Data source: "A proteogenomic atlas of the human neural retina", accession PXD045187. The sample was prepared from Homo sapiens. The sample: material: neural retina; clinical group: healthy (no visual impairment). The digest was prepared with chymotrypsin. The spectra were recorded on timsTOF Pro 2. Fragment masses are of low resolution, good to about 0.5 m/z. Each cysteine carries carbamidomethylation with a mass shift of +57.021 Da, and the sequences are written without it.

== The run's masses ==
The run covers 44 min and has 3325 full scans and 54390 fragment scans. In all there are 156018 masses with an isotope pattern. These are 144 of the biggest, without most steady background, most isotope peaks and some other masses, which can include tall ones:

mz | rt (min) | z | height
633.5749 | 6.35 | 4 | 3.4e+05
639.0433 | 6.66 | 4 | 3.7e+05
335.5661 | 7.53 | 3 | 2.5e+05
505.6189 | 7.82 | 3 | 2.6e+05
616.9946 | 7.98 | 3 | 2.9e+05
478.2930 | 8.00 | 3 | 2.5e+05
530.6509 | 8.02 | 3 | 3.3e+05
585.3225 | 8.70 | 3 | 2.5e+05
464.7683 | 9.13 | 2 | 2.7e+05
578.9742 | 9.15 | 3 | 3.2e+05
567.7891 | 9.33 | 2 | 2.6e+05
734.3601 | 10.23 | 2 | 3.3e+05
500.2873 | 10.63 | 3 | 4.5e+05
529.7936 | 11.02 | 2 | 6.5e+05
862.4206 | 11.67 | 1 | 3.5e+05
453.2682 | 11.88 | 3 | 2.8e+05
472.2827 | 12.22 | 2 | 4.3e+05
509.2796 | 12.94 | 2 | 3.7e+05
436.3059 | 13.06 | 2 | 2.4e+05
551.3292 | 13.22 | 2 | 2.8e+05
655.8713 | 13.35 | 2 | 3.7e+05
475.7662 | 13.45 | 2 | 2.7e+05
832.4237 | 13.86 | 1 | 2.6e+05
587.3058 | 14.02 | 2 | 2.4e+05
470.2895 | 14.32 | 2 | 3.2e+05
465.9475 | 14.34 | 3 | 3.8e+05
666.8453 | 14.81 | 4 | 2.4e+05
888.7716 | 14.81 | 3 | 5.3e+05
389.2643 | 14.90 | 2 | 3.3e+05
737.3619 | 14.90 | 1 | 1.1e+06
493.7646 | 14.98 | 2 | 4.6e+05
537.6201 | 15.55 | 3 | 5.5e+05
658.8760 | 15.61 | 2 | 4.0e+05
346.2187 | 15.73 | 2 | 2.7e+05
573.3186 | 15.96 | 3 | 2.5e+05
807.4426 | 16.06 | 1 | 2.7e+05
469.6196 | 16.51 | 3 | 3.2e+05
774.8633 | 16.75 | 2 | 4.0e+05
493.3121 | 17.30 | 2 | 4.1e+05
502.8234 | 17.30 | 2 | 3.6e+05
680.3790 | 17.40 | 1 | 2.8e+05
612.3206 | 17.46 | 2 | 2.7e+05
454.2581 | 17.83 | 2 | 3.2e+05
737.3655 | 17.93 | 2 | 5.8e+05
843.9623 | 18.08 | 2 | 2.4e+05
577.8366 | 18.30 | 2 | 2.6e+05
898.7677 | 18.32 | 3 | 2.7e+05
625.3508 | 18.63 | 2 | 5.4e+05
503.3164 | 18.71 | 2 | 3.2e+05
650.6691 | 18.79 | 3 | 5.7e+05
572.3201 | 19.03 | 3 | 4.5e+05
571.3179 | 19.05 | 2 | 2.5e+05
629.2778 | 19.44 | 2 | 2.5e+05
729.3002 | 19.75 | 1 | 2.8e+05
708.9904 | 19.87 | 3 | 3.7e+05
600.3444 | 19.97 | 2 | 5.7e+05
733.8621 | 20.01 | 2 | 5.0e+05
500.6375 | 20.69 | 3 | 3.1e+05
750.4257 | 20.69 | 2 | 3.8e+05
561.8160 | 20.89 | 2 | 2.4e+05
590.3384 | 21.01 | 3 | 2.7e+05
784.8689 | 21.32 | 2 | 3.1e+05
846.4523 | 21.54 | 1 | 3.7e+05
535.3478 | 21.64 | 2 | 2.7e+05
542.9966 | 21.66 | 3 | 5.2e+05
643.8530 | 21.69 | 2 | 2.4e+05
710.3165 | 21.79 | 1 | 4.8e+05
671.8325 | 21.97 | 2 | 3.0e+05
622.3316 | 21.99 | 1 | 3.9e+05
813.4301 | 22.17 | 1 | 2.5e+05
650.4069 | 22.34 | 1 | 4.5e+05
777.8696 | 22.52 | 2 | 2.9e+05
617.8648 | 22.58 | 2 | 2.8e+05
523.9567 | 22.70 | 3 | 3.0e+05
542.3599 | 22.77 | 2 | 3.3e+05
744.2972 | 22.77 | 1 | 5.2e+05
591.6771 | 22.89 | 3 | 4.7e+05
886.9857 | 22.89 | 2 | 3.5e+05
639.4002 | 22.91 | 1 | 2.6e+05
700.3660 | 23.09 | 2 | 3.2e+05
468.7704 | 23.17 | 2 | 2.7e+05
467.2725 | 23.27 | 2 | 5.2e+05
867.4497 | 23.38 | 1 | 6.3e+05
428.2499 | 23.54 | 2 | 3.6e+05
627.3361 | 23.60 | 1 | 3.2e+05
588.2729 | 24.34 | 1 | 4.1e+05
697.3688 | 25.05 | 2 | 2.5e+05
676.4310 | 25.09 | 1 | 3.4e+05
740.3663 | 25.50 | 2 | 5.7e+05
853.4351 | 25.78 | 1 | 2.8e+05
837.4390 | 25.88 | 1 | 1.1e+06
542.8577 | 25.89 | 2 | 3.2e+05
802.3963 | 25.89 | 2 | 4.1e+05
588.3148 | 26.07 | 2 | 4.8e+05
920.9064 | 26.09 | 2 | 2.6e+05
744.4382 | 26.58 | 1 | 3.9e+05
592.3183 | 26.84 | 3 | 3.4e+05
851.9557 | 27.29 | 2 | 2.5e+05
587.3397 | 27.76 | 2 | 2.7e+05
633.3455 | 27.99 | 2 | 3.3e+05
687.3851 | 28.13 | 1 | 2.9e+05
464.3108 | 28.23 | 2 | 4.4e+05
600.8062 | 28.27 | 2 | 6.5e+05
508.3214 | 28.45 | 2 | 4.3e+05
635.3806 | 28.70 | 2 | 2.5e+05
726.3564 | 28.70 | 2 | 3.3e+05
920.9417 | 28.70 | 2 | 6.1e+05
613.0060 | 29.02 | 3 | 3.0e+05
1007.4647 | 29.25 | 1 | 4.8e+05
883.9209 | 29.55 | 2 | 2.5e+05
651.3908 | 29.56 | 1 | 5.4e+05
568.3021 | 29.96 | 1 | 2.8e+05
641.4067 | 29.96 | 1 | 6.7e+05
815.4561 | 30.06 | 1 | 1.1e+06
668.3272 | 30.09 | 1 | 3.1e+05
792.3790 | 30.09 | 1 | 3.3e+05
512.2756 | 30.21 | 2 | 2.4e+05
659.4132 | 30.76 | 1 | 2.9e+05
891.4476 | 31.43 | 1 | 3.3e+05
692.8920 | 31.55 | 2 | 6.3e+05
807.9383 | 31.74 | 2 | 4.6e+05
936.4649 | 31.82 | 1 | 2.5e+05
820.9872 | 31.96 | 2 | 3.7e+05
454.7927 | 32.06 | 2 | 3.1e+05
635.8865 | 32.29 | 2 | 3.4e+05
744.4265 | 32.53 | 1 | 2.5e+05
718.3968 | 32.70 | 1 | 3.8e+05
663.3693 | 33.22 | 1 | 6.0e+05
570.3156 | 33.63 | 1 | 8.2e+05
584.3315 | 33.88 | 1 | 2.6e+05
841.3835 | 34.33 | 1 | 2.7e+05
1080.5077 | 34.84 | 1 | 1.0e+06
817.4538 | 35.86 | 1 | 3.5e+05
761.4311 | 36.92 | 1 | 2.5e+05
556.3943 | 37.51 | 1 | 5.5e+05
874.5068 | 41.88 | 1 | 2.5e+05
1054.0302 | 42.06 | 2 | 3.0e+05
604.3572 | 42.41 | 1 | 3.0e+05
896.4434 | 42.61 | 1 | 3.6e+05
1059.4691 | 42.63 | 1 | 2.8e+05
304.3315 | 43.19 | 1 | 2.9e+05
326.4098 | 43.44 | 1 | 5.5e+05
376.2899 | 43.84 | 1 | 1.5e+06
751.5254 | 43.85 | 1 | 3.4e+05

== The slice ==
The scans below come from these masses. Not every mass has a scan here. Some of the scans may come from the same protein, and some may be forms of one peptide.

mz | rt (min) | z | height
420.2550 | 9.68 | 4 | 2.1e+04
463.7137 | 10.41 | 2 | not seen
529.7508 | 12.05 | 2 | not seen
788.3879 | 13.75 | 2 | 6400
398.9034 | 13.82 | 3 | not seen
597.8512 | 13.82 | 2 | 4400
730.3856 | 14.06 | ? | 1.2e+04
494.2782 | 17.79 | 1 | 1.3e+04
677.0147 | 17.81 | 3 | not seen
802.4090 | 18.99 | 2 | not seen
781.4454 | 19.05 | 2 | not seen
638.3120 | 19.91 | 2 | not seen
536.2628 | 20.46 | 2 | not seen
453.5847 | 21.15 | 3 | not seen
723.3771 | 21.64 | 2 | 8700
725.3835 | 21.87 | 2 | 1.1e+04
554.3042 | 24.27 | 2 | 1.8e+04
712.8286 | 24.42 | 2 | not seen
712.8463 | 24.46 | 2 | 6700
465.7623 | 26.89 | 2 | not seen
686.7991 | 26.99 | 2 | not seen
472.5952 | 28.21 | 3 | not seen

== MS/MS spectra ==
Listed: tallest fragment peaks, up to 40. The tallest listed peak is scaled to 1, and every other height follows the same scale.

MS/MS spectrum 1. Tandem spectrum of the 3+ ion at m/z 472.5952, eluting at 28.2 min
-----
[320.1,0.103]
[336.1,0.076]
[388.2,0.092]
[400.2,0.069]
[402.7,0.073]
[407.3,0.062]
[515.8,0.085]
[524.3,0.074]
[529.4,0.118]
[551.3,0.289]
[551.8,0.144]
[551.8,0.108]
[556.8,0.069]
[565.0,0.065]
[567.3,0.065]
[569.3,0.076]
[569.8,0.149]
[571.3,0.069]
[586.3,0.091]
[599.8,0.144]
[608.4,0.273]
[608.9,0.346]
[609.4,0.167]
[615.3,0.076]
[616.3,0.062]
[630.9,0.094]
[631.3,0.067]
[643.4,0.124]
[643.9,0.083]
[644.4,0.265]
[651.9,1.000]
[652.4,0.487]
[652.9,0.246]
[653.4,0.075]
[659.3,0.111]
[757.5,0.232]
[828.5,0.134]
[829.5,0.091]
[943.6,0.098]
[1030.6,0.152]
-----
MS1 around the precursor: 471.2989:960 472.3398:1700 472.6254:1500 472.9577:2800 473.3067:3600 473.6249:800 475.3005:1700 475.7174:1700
Fragment annotation: nothing assigned
Putative peptide: no confident match

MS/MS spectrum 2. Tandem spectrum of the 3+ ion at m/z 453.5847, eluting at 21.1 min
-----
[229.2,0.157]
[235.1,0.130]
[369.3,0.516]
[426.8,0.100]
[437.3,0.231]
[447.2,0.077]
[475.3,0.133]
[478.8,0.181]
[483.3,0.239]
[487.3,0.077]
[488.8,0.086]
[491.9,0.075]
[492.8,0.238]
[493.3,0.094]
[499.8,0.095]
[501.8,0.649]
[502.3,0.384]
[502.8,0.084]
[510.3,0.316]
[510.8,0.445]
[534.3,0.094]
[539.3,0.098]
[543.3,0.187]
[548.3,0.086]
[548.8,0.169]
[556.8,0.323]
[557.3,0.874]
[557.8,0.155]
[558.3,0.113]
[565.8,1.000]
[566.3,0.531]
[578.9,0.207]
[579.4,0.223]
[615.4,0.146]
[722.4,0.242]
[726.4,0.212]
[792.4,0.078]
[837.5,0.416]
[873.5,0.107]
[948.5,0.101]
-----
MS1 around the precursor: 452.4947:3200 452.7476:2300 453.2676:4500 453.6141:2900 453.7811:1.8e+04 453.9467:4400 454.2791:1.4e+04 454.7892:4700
Fragment annotation: {"229.2": "y2", "369.3": "b3", "483.3": "b5", "726.4": "b7", "873.5": "b8", "437.3": "b8(2+)", "501.8": "b9(2+)", "565.8": "b10(2+)", "615.4": "y5-H2O", "492.8": "b9-H2O(2+)", "556.8": "b10-H2O(2+)"}
Putative peptide: RLVGGKDFEQPL
Probability correct: 0.99
From: PDZ and LIM domain protein 1 (PDLIM1, O00151)

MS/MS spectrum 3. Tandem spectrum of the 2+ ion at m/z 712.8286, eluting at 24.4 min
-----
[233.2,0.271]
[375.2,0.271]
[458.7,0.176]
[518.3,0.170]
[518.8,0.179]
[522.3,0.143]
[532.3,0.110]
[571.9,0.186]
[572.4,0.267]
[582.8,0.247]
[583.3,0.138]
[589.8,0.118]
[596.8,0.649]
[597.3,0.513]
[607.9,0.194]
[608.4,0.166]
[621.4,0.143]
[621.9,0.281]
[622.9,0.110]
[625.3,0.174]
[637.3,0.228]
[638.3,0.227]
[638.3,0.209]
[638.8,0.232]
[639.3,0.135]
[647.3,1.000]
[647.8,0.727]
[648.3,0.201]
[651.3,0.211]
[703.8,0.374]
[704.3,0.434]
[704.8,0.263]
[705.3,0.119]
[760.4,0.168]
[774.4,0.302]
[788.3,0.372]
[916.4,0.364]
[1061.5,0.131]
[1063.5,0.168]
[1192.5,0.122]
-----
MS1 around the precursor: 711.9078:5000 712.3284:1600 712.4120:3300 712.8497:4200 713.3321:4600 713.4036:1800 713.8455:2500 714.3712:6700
Fragment annotation: {"233.2": "y2", "637.3": "y5", "774.4": "y6", "589.8": "y9(2+)", "375.2": "b3", "522.3": "b4", "651.3": "b5", "788.3": "b6", "916.4": "b7", "458.7": "b7(2+)", "1063.5": "b8", "532.3": "b8(2+)", "1192.5": "b9", "596.8": "b9(2+)", "760.4": "a6", "647.3": "y10(2+) or b10(2+)", "703.8": "p-H2O(2+)"}
Putative peptide: MDKFEHQFETL
Probability correct: 0.99
From: Charged multivesicular body protein 1b (CHMP1B, Q7LBR1)

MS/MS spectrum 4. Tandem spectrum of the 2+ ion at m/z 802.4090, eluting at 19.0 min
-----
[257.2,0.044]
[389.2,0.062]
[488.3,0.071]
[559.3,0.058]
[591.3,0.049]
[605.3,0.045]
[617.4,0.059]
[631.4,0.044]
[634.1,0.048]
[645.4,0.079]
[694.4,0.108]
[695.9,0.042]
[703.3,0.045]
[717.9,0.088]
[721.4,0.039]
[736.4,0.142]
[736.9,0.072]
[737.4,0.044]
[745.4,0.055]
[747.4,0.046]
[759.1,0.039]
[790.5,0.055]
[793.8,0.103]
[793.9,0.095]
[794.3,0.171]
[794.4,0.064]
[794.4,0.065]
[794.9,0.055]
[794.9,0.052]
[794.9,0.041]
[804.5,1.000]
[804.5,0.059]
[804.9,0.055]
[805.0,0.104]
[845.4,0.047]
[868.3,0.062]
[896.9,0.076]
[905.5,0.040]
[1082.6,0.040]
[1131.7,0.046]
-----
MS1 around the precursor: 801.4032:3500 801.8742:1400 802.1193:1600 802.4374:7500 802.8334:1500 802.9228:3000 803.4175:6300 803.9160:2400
Fragment annotation: {"389.2": "y3", "488.3": "y4", "617.4": "y5", "845.4": "y7", "694.4": "y12(2+)", "559.3": "b5", "736.4": "b13(2+)", "794.3": "p-NH3(2+)"}
Putative peptide: SEVKDSLDIEVKQN
Probability correct: 0.99
From: Endophilin-A1 (SH3GL2, Q99962)

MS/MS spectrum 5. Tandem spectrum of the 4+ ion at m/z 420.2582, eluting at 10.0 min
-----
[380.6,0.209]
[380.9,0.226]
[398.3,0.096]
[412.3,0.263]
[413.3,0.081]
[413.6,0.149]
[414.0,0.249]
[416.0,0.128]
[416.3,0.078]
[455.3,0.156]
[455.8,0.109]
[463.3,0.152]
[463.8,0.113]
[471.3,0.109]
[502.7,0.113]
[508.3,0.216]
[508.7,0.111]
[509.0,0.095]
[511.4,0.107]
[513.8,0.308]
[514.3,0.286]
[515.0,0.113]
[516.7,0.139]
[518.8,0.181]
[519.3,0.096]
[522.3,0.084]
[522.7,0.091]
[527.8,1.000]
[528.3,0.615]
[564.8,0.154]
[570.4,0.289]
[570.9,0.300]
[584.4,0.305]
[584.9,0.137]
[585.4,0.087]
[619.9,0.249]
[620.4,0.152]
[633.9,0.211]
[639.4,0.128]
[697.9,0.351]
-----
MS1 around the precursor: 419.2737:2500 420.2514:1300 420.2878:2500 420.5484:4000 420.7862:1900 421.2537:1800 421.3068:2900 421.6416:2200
Fragment annotation: {"412.3": "y3", "511.4": "y4", "528.3": "b4", "463.3": "b7(2+)", "527.8": "b8(2+)", "584.4": "b9(2+)", "633.9": "b10(2+)", "697.9": "b11(2+)", "413.3": "y3 isotope"}
Putative peptide: LEERRIKEIVKKH
Probability correct: 0.99
From: Heat shock protein HSP 90-alpha (HSP90AA1, P07900) (or a close relative)

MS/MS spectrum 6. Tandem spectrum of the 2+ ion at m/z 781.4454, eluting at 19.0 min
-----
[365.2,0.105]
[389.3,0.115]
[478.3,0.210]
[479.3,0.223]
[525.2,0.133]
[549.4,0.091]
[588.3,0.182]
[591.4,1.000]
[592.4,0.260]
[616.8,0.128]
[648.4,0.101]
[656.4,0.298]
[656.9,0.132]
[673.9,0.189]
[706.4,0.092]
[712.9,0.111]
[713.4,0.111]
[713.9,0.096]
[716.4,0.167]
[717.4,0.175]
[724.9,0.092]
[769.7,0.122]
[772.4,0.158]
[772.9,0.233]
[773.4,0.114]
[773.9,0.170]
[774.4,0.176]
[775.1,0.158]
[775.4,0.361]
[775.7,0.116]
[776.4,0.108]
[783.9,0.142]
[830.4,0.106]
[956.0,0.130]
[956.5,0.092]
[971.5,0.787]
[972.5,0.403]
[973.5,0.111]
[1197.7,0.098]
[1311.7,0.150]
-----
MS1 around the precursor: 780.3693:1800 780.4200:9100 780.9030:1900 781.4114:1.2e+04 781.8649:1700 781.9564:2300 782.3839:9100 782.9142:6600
Fragment annotation: {"389.3": "y3", "971.5": "y8", "1197.7": "y10", "1311.7": "y11", "712.9": "y12(2+)", "365.2": "b3", "478.3": "b4", "591.4": "b5", "656.4": "y11(2+) or b11-H2O(2+)", "772.4": "p-H2O(2+)", "592.4": "b5 isotope", "972.5": "y8 isotope"}
Putative peptide: HINLIPNKQDRTL
Probability correct: 0.99
From: Heat shock protein HSP 90-alpha (HSP90AA1, P07900)

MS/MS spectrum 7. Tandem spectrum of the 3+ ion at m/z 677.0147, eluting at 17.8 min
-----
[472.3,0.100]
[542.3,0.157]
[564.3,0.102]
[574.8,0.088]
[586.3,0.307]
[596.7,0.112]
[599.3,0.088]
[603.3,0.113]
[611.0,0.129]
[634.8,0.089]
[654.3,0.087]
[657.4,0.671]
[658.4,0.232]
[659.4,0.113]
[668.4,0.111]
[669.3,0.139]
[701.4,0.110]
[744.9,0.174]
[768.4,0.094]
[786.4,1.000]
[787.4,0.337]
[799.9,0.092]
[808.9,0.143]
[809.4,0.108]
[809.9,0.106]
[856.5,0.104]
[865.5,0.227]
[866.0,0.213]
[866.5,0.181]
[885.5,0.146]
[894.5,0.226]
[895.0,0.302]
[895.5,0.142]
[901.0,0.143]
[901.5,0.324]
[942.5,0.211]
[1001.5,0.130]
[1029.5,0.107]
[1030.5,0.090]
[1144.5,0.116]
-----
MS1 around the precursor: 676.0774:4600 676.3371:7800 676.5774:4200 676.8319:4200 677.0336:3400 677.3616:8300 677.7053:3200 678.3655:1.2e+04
Fragment annotation: {"472.3": "y4", "586.3": "y5", "657.4": "y6", "786.4": "y7", "885.5": "y8", "942.5": "y9", "1029.5": "y10", "808.9": "y16(2+)", "865.5": "y17(2+)", "542.3": "b5", "1144.5": "b12", "768.4": "y7-H2O", "901.0": "b18(2+) or y18(2+)", "658.4": "y6 isotope", "787.4": "y7 isotope"}
Putative peptide: NNALESKTAASGVEANSRPL
Probability correct: 0.99
From: PDZ and LIM domain protein 1 (PDLIM1, O00151)

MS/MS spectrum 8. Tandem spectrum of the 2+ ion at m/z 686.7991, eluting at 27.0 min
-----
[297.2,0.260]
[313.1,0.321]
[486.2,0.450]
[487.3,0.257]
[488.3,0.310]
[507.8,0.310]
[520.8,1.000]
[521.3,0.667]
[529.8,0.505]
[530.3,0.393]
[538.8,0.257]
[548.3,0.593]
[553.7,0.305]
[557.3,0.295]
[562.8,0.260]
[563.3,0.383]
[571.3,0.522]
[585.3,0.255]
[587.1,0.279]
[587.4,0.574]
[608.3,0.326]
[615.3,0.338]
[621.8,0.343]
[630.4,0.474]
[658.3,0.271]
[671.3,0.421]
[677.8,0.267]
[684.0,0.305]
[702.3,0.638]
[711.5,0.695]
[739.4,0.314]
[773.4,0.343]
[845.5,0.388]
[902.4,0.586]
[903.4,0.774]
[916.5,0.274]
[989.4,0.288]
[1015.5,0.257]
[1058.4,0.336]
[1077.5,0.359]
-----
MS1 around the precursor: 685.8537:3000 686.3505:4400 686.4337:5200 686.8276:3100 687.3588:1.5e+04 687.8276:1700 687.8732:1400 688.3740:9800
Fragment annotation: {"297.2": "y2", "671.3": "y6", "521.3": "y9(2+)", "702.3": "b6", "773.4": "b7", "902.4": "b8", "989.4": "b9", "538.8": "b10(2+)", "571.3": "b5-H2O", "677.8": "p-H2O(2+)"}
Putative peptide: DESKEIAESSMF
Probability correct: 0.95
From: Endophilin-A1 (SH3GL2, Q99962)

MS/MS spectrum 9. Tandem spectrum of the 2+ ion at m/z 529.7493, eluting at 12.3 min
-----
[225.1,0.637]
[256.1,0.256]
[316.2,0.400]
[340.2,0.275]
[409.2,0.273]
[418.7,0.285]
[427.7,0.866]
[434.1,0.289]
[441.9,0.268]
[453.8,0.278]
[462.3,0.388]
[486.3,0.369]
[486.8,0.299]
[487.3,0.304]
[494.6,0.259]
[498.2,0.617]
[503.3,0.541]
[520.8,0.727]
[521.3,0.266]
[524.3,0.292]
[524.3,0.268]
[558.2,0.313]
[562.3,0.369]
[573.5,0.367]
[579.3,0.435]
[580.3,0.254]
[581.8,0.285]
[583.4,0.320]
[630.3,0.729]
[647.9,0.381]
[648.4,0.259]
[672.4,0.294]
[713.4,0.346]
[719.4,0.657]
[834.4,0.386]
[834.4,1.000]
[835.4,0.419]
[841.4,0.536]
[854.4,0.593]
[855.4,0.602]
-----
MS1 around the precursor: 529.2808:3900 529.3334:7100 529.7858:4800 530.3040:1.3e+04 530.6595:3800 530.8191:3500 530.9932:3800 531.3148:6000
Fragment annotation: {"462.3": "y3", "648.4": "y5", "719.4": "y6", "834.4": "y7", "486.3": "y8(2+)", "225.1": "b2", "340.2": "b3", "498.2": "b5", "854.4": "b8", "579.3": "b6-H2O", "520.8": "p-H2O(2+)", "835.4": "y7 isotope"}
Putative peptide: SHDASVKEW
Probability correct: 0.99
From: WD repeat-containing protein 1 (WDR1, O75083)

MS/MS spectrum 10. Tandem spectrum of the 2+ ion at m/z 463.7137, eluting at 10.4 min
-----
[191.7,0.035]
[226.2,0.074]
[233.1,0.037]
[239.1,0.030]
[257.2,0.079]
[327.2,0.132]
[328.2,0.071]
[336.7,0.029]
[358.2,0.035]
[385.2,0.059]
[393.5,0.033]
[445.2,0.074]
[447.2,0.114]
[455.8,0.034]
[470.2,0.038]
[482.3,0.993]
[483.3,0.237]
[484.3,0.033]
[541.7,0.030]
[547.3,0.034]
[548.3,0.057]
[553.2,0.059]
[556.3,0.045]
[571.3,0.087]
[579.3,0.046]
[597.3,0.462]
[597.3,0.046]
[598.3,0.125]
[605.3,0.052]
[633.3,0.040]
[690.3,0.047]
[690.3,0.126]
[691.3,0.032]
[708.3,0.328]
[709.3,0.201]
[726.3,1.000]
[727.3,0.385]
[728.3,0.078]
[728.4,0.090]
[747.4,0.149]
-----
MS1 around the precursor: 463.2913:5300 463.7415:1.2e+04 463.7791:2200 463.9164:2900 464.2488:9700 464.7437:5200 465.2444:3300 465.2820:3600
Fragment annotation: {"257.2": "y2", "385.2": "y3", "482.3": "y4", "597.3": "y5", "726.3": "y6", "445.2": "b4", "239.1": "y2-H2O", "579.3": "y5-H2O", "483.3": "y4 isotope", "727.3": "y6 isotope"}
Putative peptide: SLEDPQTH
Probability correct: 0.99
From: Heat shock protein HSP 90-alpha (HSP90AA1, P07900) (or a close relative)

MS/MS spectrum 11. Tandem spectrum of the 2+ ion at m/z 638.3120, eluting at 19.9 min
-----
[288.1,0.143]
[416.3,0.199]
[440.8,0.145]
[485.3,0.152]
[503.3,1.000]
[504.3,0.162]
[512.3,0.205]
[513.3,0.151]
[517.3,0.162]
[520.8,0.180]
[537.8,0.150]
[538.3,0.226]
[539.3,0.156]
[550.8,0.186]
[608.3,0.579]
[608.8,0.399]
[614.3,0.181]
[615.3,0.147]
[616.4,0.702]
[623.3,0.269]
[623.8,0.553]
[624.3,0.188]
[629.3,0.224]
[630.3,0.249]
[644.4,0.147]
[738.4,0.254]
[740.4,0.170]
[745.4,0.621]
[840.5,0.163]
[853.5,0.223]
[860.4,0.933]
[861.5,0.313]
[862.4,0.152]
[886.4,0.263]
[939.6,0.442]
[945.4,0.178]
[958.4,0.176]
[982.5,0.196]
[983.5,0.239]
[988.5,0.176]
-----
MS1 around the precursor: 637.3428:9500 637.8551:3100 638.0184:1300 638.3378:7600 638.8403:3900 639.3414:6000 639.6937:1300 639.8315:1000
Fragment annotation: {"503.3": "y4", "616.4": "y5", "745.4": "y6", "860.4": "y7", "988.5": "y8", "485.3": "y4-H2O", "288.1": "b3 or y2", "416.3": "y3 or b4", "629.3": "p-H2O(2+)", "504.3": "y4 isotope", "861.5": "y7 isotope"}
Putative peptide: SAEQDELSQRL
Probability correct: 0.99
From: Charged multivesicular body protein 1b (CHMP1B, Q7LBR1)

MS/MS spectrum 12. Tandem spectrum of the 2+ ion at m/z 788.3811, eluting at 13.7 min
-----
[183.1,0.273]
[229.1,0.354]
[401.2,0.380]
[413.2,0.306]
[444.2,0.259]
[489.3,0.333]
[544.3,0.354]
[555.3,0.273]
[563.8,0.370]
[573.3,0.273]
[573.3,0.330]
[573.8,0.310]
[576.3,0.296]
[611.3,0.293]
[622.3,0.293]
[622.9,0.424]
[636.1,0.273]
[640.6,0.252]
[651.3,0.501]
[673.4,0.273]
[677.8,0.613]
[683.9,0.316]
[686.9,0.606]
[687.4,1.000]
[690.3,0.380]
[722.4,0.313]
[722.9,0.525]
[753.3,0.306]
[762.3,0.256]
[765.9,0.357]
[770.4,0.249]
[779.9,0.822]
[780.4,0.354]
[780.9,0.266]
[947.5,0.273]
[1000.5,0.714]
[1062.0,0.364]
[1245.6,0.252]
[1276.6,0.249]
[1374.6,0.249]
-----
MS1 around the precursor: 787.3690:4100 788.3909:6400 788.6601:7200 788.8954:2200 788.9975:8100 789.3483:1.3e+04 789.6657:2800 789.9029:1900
Fragment annotation: {"489.3": "y5", "576.3": "y6", "947.5": "y10", "1276.6": "y13", "229.1": "b2", "413.2": "b4", "1000.5": "b10", "544.3": "b11(2+)", "622.3": "b13(2+)", "686.9": "b14(2+)", "611.3": "b6-H2O", "722.4": "b15(2+) or y15-H2O(2+)"}
Putative peptide: NNALESKTAASGVEAN
Probability correct: 0.99
From: PDZ and LIM domain protein 1 (PDLIM1, O00151)

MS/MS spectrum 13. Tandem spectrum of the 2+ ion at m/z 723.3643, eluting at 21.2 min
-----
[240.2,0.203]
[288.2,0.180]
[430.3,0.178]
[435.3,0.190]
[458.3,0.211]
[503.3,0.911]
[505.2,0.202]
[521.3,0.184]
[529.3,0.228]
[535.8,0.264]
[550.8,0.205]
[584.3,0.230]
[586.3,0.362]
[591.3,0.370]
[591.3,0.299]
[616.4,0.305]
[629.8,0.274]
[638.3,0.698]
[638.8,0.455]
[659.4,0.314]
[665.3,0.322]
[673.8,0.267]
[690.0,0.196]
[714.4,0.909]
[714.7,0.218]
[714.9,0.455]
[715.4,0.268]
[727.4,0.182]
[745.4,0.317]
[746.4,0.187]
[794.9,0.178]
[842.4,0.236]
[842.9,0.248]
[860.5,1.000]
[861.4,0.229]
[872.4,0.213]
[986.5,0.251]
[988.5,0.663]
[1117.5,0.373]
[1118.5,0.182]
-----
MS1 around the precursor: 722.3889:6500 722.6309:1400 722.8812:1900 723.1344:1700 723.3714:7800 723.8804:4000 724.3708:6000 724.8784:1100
Relative to scan 11, the neutral mass is about 170.10 Da heavier. Shared peaks include scan 11's y4, y5, y6, y7 and y8.
Fragment annotation: {"288.2": "y2", "503.3": "y4", "616.4": "y5", "745.4": "y6", "860.5": "y7", "988.5": "y8", "1117.5": "y9", "638.3": "y11(2+)", "673.8": "y12(2+)", "458.3": "b5", "586.3": "b6", "727.4": "y6-H2O", "842.4": "y7-H2O", "240.2": "b3-H2O", "430.3": "a5", "714.4": "p-H2O(2+)", "746.4": "y6 isotope", "861.4": "y7 isotope", "1118.5": "y9 isotope"}
Putative peptide: VASAEQDELSQRL
Probability correct: 0.99
From: Charged multivesicular body protein 1b (CHMP1B, Q7LBR1)

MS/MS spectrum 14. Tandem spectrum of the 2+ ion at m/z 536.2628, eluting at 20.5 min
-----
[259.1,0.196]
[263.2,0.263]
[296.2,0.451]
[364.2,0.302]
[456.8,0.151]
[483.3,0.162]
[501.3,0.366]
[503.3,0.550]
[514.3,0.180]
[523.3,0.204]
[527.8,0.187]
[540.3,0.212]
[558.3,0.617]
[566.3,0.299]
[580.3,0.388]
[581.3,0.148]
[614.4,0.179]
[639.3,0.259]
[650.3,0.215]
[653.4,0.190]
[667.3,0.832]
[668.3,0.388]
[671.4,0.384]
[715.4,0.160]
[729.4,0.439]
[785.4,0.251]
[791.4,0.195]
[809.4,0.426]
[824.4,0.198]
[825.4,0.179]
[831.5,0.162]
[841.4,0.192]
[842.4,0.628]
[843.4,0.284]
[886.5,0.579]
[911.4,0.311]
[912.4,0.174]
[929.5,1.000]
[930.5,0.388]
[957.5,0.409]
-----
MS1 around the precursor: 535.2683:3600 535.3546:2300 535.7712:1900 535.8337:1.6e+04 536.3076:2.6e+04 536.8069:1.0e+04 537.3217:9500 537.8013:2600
Fragment annotation: {"263.2": "y2", "364.2": "y3", "501.3": "y4", "558.3": "y5", "671.4": "y6", "785.4": "y7", "842.4": "y8", "929.5": "y9", "514.3": "b6", "809.4": "b9", "483.3": "y4-H2O", "540.3": "y5-H2O", "653.4": "y6-H2O", "824.4": "y8-H2O", "791.4": "b9-H2O", "259.1": "a4", "843.4": "y8 isotope", "930.5": "y9 isotope"}
Putative peptide: AASGNLGHTPF
Probability correct: 0.99
From: Cytochrome b-c1 complex subunit 2, mitochondrial (UQCRC2, P22695)

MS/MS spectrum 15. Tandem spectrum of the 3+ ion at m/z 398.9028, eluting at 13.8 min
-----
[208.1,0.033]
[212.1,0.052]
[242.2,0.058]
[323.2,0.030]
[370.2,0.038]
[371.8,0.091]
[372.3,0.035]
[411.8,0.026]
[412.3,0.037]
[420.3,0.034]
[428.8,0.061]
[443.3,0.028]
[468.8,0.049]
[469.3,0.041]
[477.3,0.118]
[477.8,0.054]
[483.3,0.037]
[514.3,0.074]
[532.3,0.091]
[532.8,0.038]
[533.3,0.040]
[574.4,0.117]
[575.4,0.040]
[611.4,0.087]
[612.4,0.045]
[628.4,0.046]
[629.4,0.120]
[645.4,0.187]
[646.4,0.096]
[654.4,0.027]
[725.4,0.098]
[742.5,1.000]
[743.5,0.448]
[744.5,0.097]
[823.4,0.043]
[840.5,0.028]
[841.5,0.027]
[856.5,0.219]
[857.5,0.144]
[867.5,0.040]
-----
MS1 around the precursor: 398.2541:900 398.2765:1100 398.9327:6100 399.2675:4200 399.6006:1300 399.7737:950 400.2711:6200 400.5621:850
Fragment annotation: {"574.4": "y5", "645.4": "y6", "323.2": "y6(2+)", "742.5": "y7", "371.8": "y7(2+)", "856.5": "y8", "428.8": "y8(2+)", "477.3": "y9(2+)", "469.3": "y4-H2O", "628.4": "y6-NH3", "725.4": "y7-NH3", "575.4": "y5 isotope", "646.4": "y6 isotope", "743.5": "y7 isotope", "857.5": "y8 isotope"}
Putative peptide: LQPNPASRAKL
Probability correct: 0.99
From: Endophilin-A1 (SH3GL2, Q99962) (or a close relative)

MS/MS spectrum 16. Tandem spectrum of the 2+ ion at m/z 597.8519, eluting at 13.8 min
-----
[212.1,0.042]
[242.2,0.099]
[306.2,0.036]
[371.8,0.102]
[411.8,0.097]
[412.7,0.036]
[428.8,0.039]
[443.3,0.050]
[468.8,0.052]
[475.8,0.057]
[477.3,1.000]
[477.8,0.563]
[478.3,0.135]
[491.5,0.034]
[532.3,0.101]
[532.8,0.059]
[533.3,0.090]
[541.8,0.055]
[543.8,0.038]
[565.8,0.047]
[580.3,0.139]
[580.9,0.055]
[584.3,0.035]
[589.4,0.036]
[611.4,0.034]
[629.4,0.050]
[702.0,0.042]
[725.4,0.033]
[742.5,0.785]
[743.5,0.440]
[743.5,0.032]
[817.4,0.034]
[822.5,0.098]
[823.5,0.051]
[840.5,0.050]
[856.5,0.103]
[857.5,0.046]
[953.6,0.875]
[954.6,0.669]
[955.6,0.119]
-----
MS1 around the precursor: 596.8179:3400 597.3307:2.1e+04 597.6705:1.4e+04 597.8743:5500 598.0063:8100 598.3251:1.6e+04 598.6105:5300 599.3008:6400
Same neutral mass as scan 15, at another charge and at about the same time. Recurring here: scan 15's y7, y7(2+), y8, y8(2+) and y9(2+).
Fragment annotation: {"742.5": "y7", "371.8": "y7(2+)", "856.5": "y8", "428.8": "y8(2+)", "953.6": "y9", "477.3": "y9(2+)", "242.2": "b2", "725.4": "y7-NH3", "532.3": "b5-H2O or b10(2+)", "743.5": "y7 isotope", "857.5": "y8 isotope", "954.6": "y9 isotope"}
Putative peptide: LQPNPASRAKL
Probability correct: 0.90
From: Endophilin-A1 (SH3GL2, Q99962) (or a close relative)

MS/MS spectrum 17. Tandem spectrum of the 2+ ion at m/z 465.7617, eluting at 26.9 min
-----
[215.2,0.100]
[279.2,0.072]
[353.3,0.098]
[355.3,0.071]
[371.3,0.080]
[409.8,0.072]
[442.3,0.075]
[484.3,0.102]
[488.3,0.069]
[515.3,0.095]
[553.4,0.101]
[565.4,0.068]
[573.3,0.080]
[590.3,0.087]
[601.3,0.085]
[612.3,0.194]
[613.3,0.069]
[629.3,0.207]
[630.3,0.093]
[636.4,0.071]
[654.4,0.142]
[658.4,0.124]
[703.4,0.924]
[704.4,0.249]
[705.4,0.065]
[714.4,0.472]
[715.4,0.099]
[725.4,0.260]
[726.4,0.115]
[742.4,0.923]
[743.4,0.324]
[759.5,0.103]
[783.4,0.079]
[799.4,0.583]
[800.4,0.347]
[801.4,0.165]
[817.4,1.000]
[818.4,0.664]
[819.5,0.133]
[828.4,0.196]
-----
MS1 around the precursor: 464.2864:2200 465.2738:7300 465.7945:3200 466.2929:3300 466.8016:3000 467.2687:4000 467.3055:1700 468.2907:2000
Fragment annotation: {"703.4": "y7", "817.4": "y8", "515.3": "b4", "629.3": "b6", "742.4": "b7", "799.4": "b8", "612.3": "b6-NH3", "725.4": "b7-NH3", "601.3": "a6", "613.3": "b6-NH3 isotope", "630.3": "b6 isotope", "704.4": "y7 isotope", "726.4": "b7-NH3 isotope", "743.4": "b7 isotope", "800.4": "b8 isotope", "818.4": "y8 isotope"}
Putative peptide: LNMRGGLGL
Probability correct: 0.99
From: Cytochrome b-c1 complex subunit 2, mitochondrial (UQCRC2, P22695)

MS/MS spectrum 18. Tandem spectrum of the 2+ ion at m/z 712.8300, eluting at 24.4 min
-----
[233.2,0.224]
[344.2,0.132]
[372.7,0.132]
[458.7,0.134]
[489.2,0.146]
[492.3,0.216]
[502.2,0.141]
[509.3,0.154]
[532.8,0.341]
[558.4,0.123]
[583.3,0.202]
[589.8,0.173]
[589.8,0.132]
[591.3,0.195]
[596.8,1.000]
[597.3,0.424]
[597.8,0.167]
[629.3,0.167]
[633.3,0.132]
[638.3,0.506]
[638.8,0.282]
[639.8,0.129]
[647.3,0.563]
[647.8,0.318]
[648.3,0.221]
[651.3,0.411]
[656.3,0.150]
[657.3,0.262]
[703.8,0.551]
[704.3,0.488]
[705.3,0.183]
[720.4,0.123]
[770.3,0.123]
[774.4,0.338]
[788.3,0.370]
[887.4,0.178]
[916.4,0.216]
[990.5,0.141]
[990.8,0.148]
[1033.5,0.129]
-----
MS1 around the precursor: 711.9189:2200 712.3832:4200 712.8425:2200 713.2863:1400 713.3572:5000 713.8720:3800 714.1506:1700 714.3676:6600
Same precursor as scan 3 and at about the same time. Recurring here: scan 3's b5, b6, b7, b7(2+), b9(2+), y2, y6 and y9(2+).
Fragment annotation: {"233.2": "y2", "509.3": "y4", "774.4": "y6", "589.8": "y9(2+)", "651.3": "b5", "788.3": "b6", "916.4": "b7", "458.7": "b7(2+)", "596.8": "b9(2+)", "344.2": "y3-H2O", "492.3": "y4-NH3", "1033.5": "y8-NH3", "633.3": "b5-H2O", "770.3": "b6-H2O", "647.3": "y10(2+) or b10(2+)", "703.8": "p-H2O(2+)"}
Putative peptide: MDKFEHQFETL
Probability correct: 0.99
From: Charged multivesicular body protein 1b (CHMP1B, Q7LBR1)

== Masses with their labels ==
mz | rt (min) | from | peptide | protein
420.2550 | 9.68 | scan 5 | LEERRIKEIVKKH | HSP90AA1 (or a close relative)
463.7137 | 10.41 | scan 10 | SLEDPQTH | HSP90AA1 (or a close relative)
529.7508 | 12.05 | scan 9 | SHDASVKEW | WDR1
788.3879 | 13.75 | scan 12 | NNALESKTAASGVEAN | PDLIM1
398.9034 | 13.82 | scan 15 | LQPNPASRAKL | SH3GL2 (or a close relative)
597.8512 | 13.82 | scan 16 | LQPNPASRAKL | SH3GL2 (or a close relative)
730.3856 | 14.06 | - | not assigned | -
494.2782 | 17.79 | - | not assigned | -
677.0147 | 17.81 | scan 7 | NNALESKTAASGVEANSRPL | PDLIM1
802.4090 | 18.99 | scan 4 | SEVKDSLDIEVKQN | SH3GL2
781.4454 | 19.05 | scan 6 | HINLIPNKQDRTL | HSP90AA1
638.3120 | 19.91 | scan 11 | SAEQDELSQRL | CHMP1B
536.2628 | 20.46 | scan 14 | AASGNLGHTPF | UQCRC2
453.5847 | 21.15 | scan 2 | RLVGGKDFEQPL | PDLIM1
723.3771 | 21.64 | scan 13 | VASAEQDELSQRL | CHMP1B
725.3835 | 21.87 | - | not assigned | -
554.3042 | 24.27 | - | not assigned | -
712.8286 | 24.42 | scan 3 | MDKFEHQFETL | CHMP1B
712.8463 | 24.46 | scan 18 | MDKFEHQFETL | CHMP1B
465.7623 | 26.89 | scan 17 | LNMRGGLGL | UQCRC2
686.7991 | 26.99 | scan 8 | DESKEIAESSMF | SH3GL2
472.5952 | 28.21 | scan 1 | not assigned | -

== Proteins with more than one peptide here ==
- Scans 2, 7 and 12: 3 peptides of PDZ and LIM domain protein 1 (PDLIM1, O00151). These scans cover residues 17-28 and 160-179 of its 329 residues.
- Scans 3, 11, 13 and 18: 3 peptides of Charged multivesicular body protein 1b (CHMP1B, Q7LBR1). These scans cover residues 115-125 and 180-192 of its 199 residues.
- Scans 4, 8, 15 and 16: 3 peptides of Endophilin-A1 (SH3GL2, Q99962). These scans cover residues 58-68, 125-138 and 191-202 of its 352 residues. 1 of the peptides could also come from a close relative.
- Scans 5, 6 and 10: 3 peptides of Heat shock protein HSP 90-alpha (HSP90AA1, P07900). These scans cover residues 77-89, 198-210 and 677-684 of its 732 residues. 2 of the peptides could also come from a close relative.
- Scans 14 and 17: 2 peptides of Cytochrome b-c1 complex subunit 2, mitochondrial (UQCRC2, P22695). These scans cover residues 238-246 and 439-449 of its 453 residues.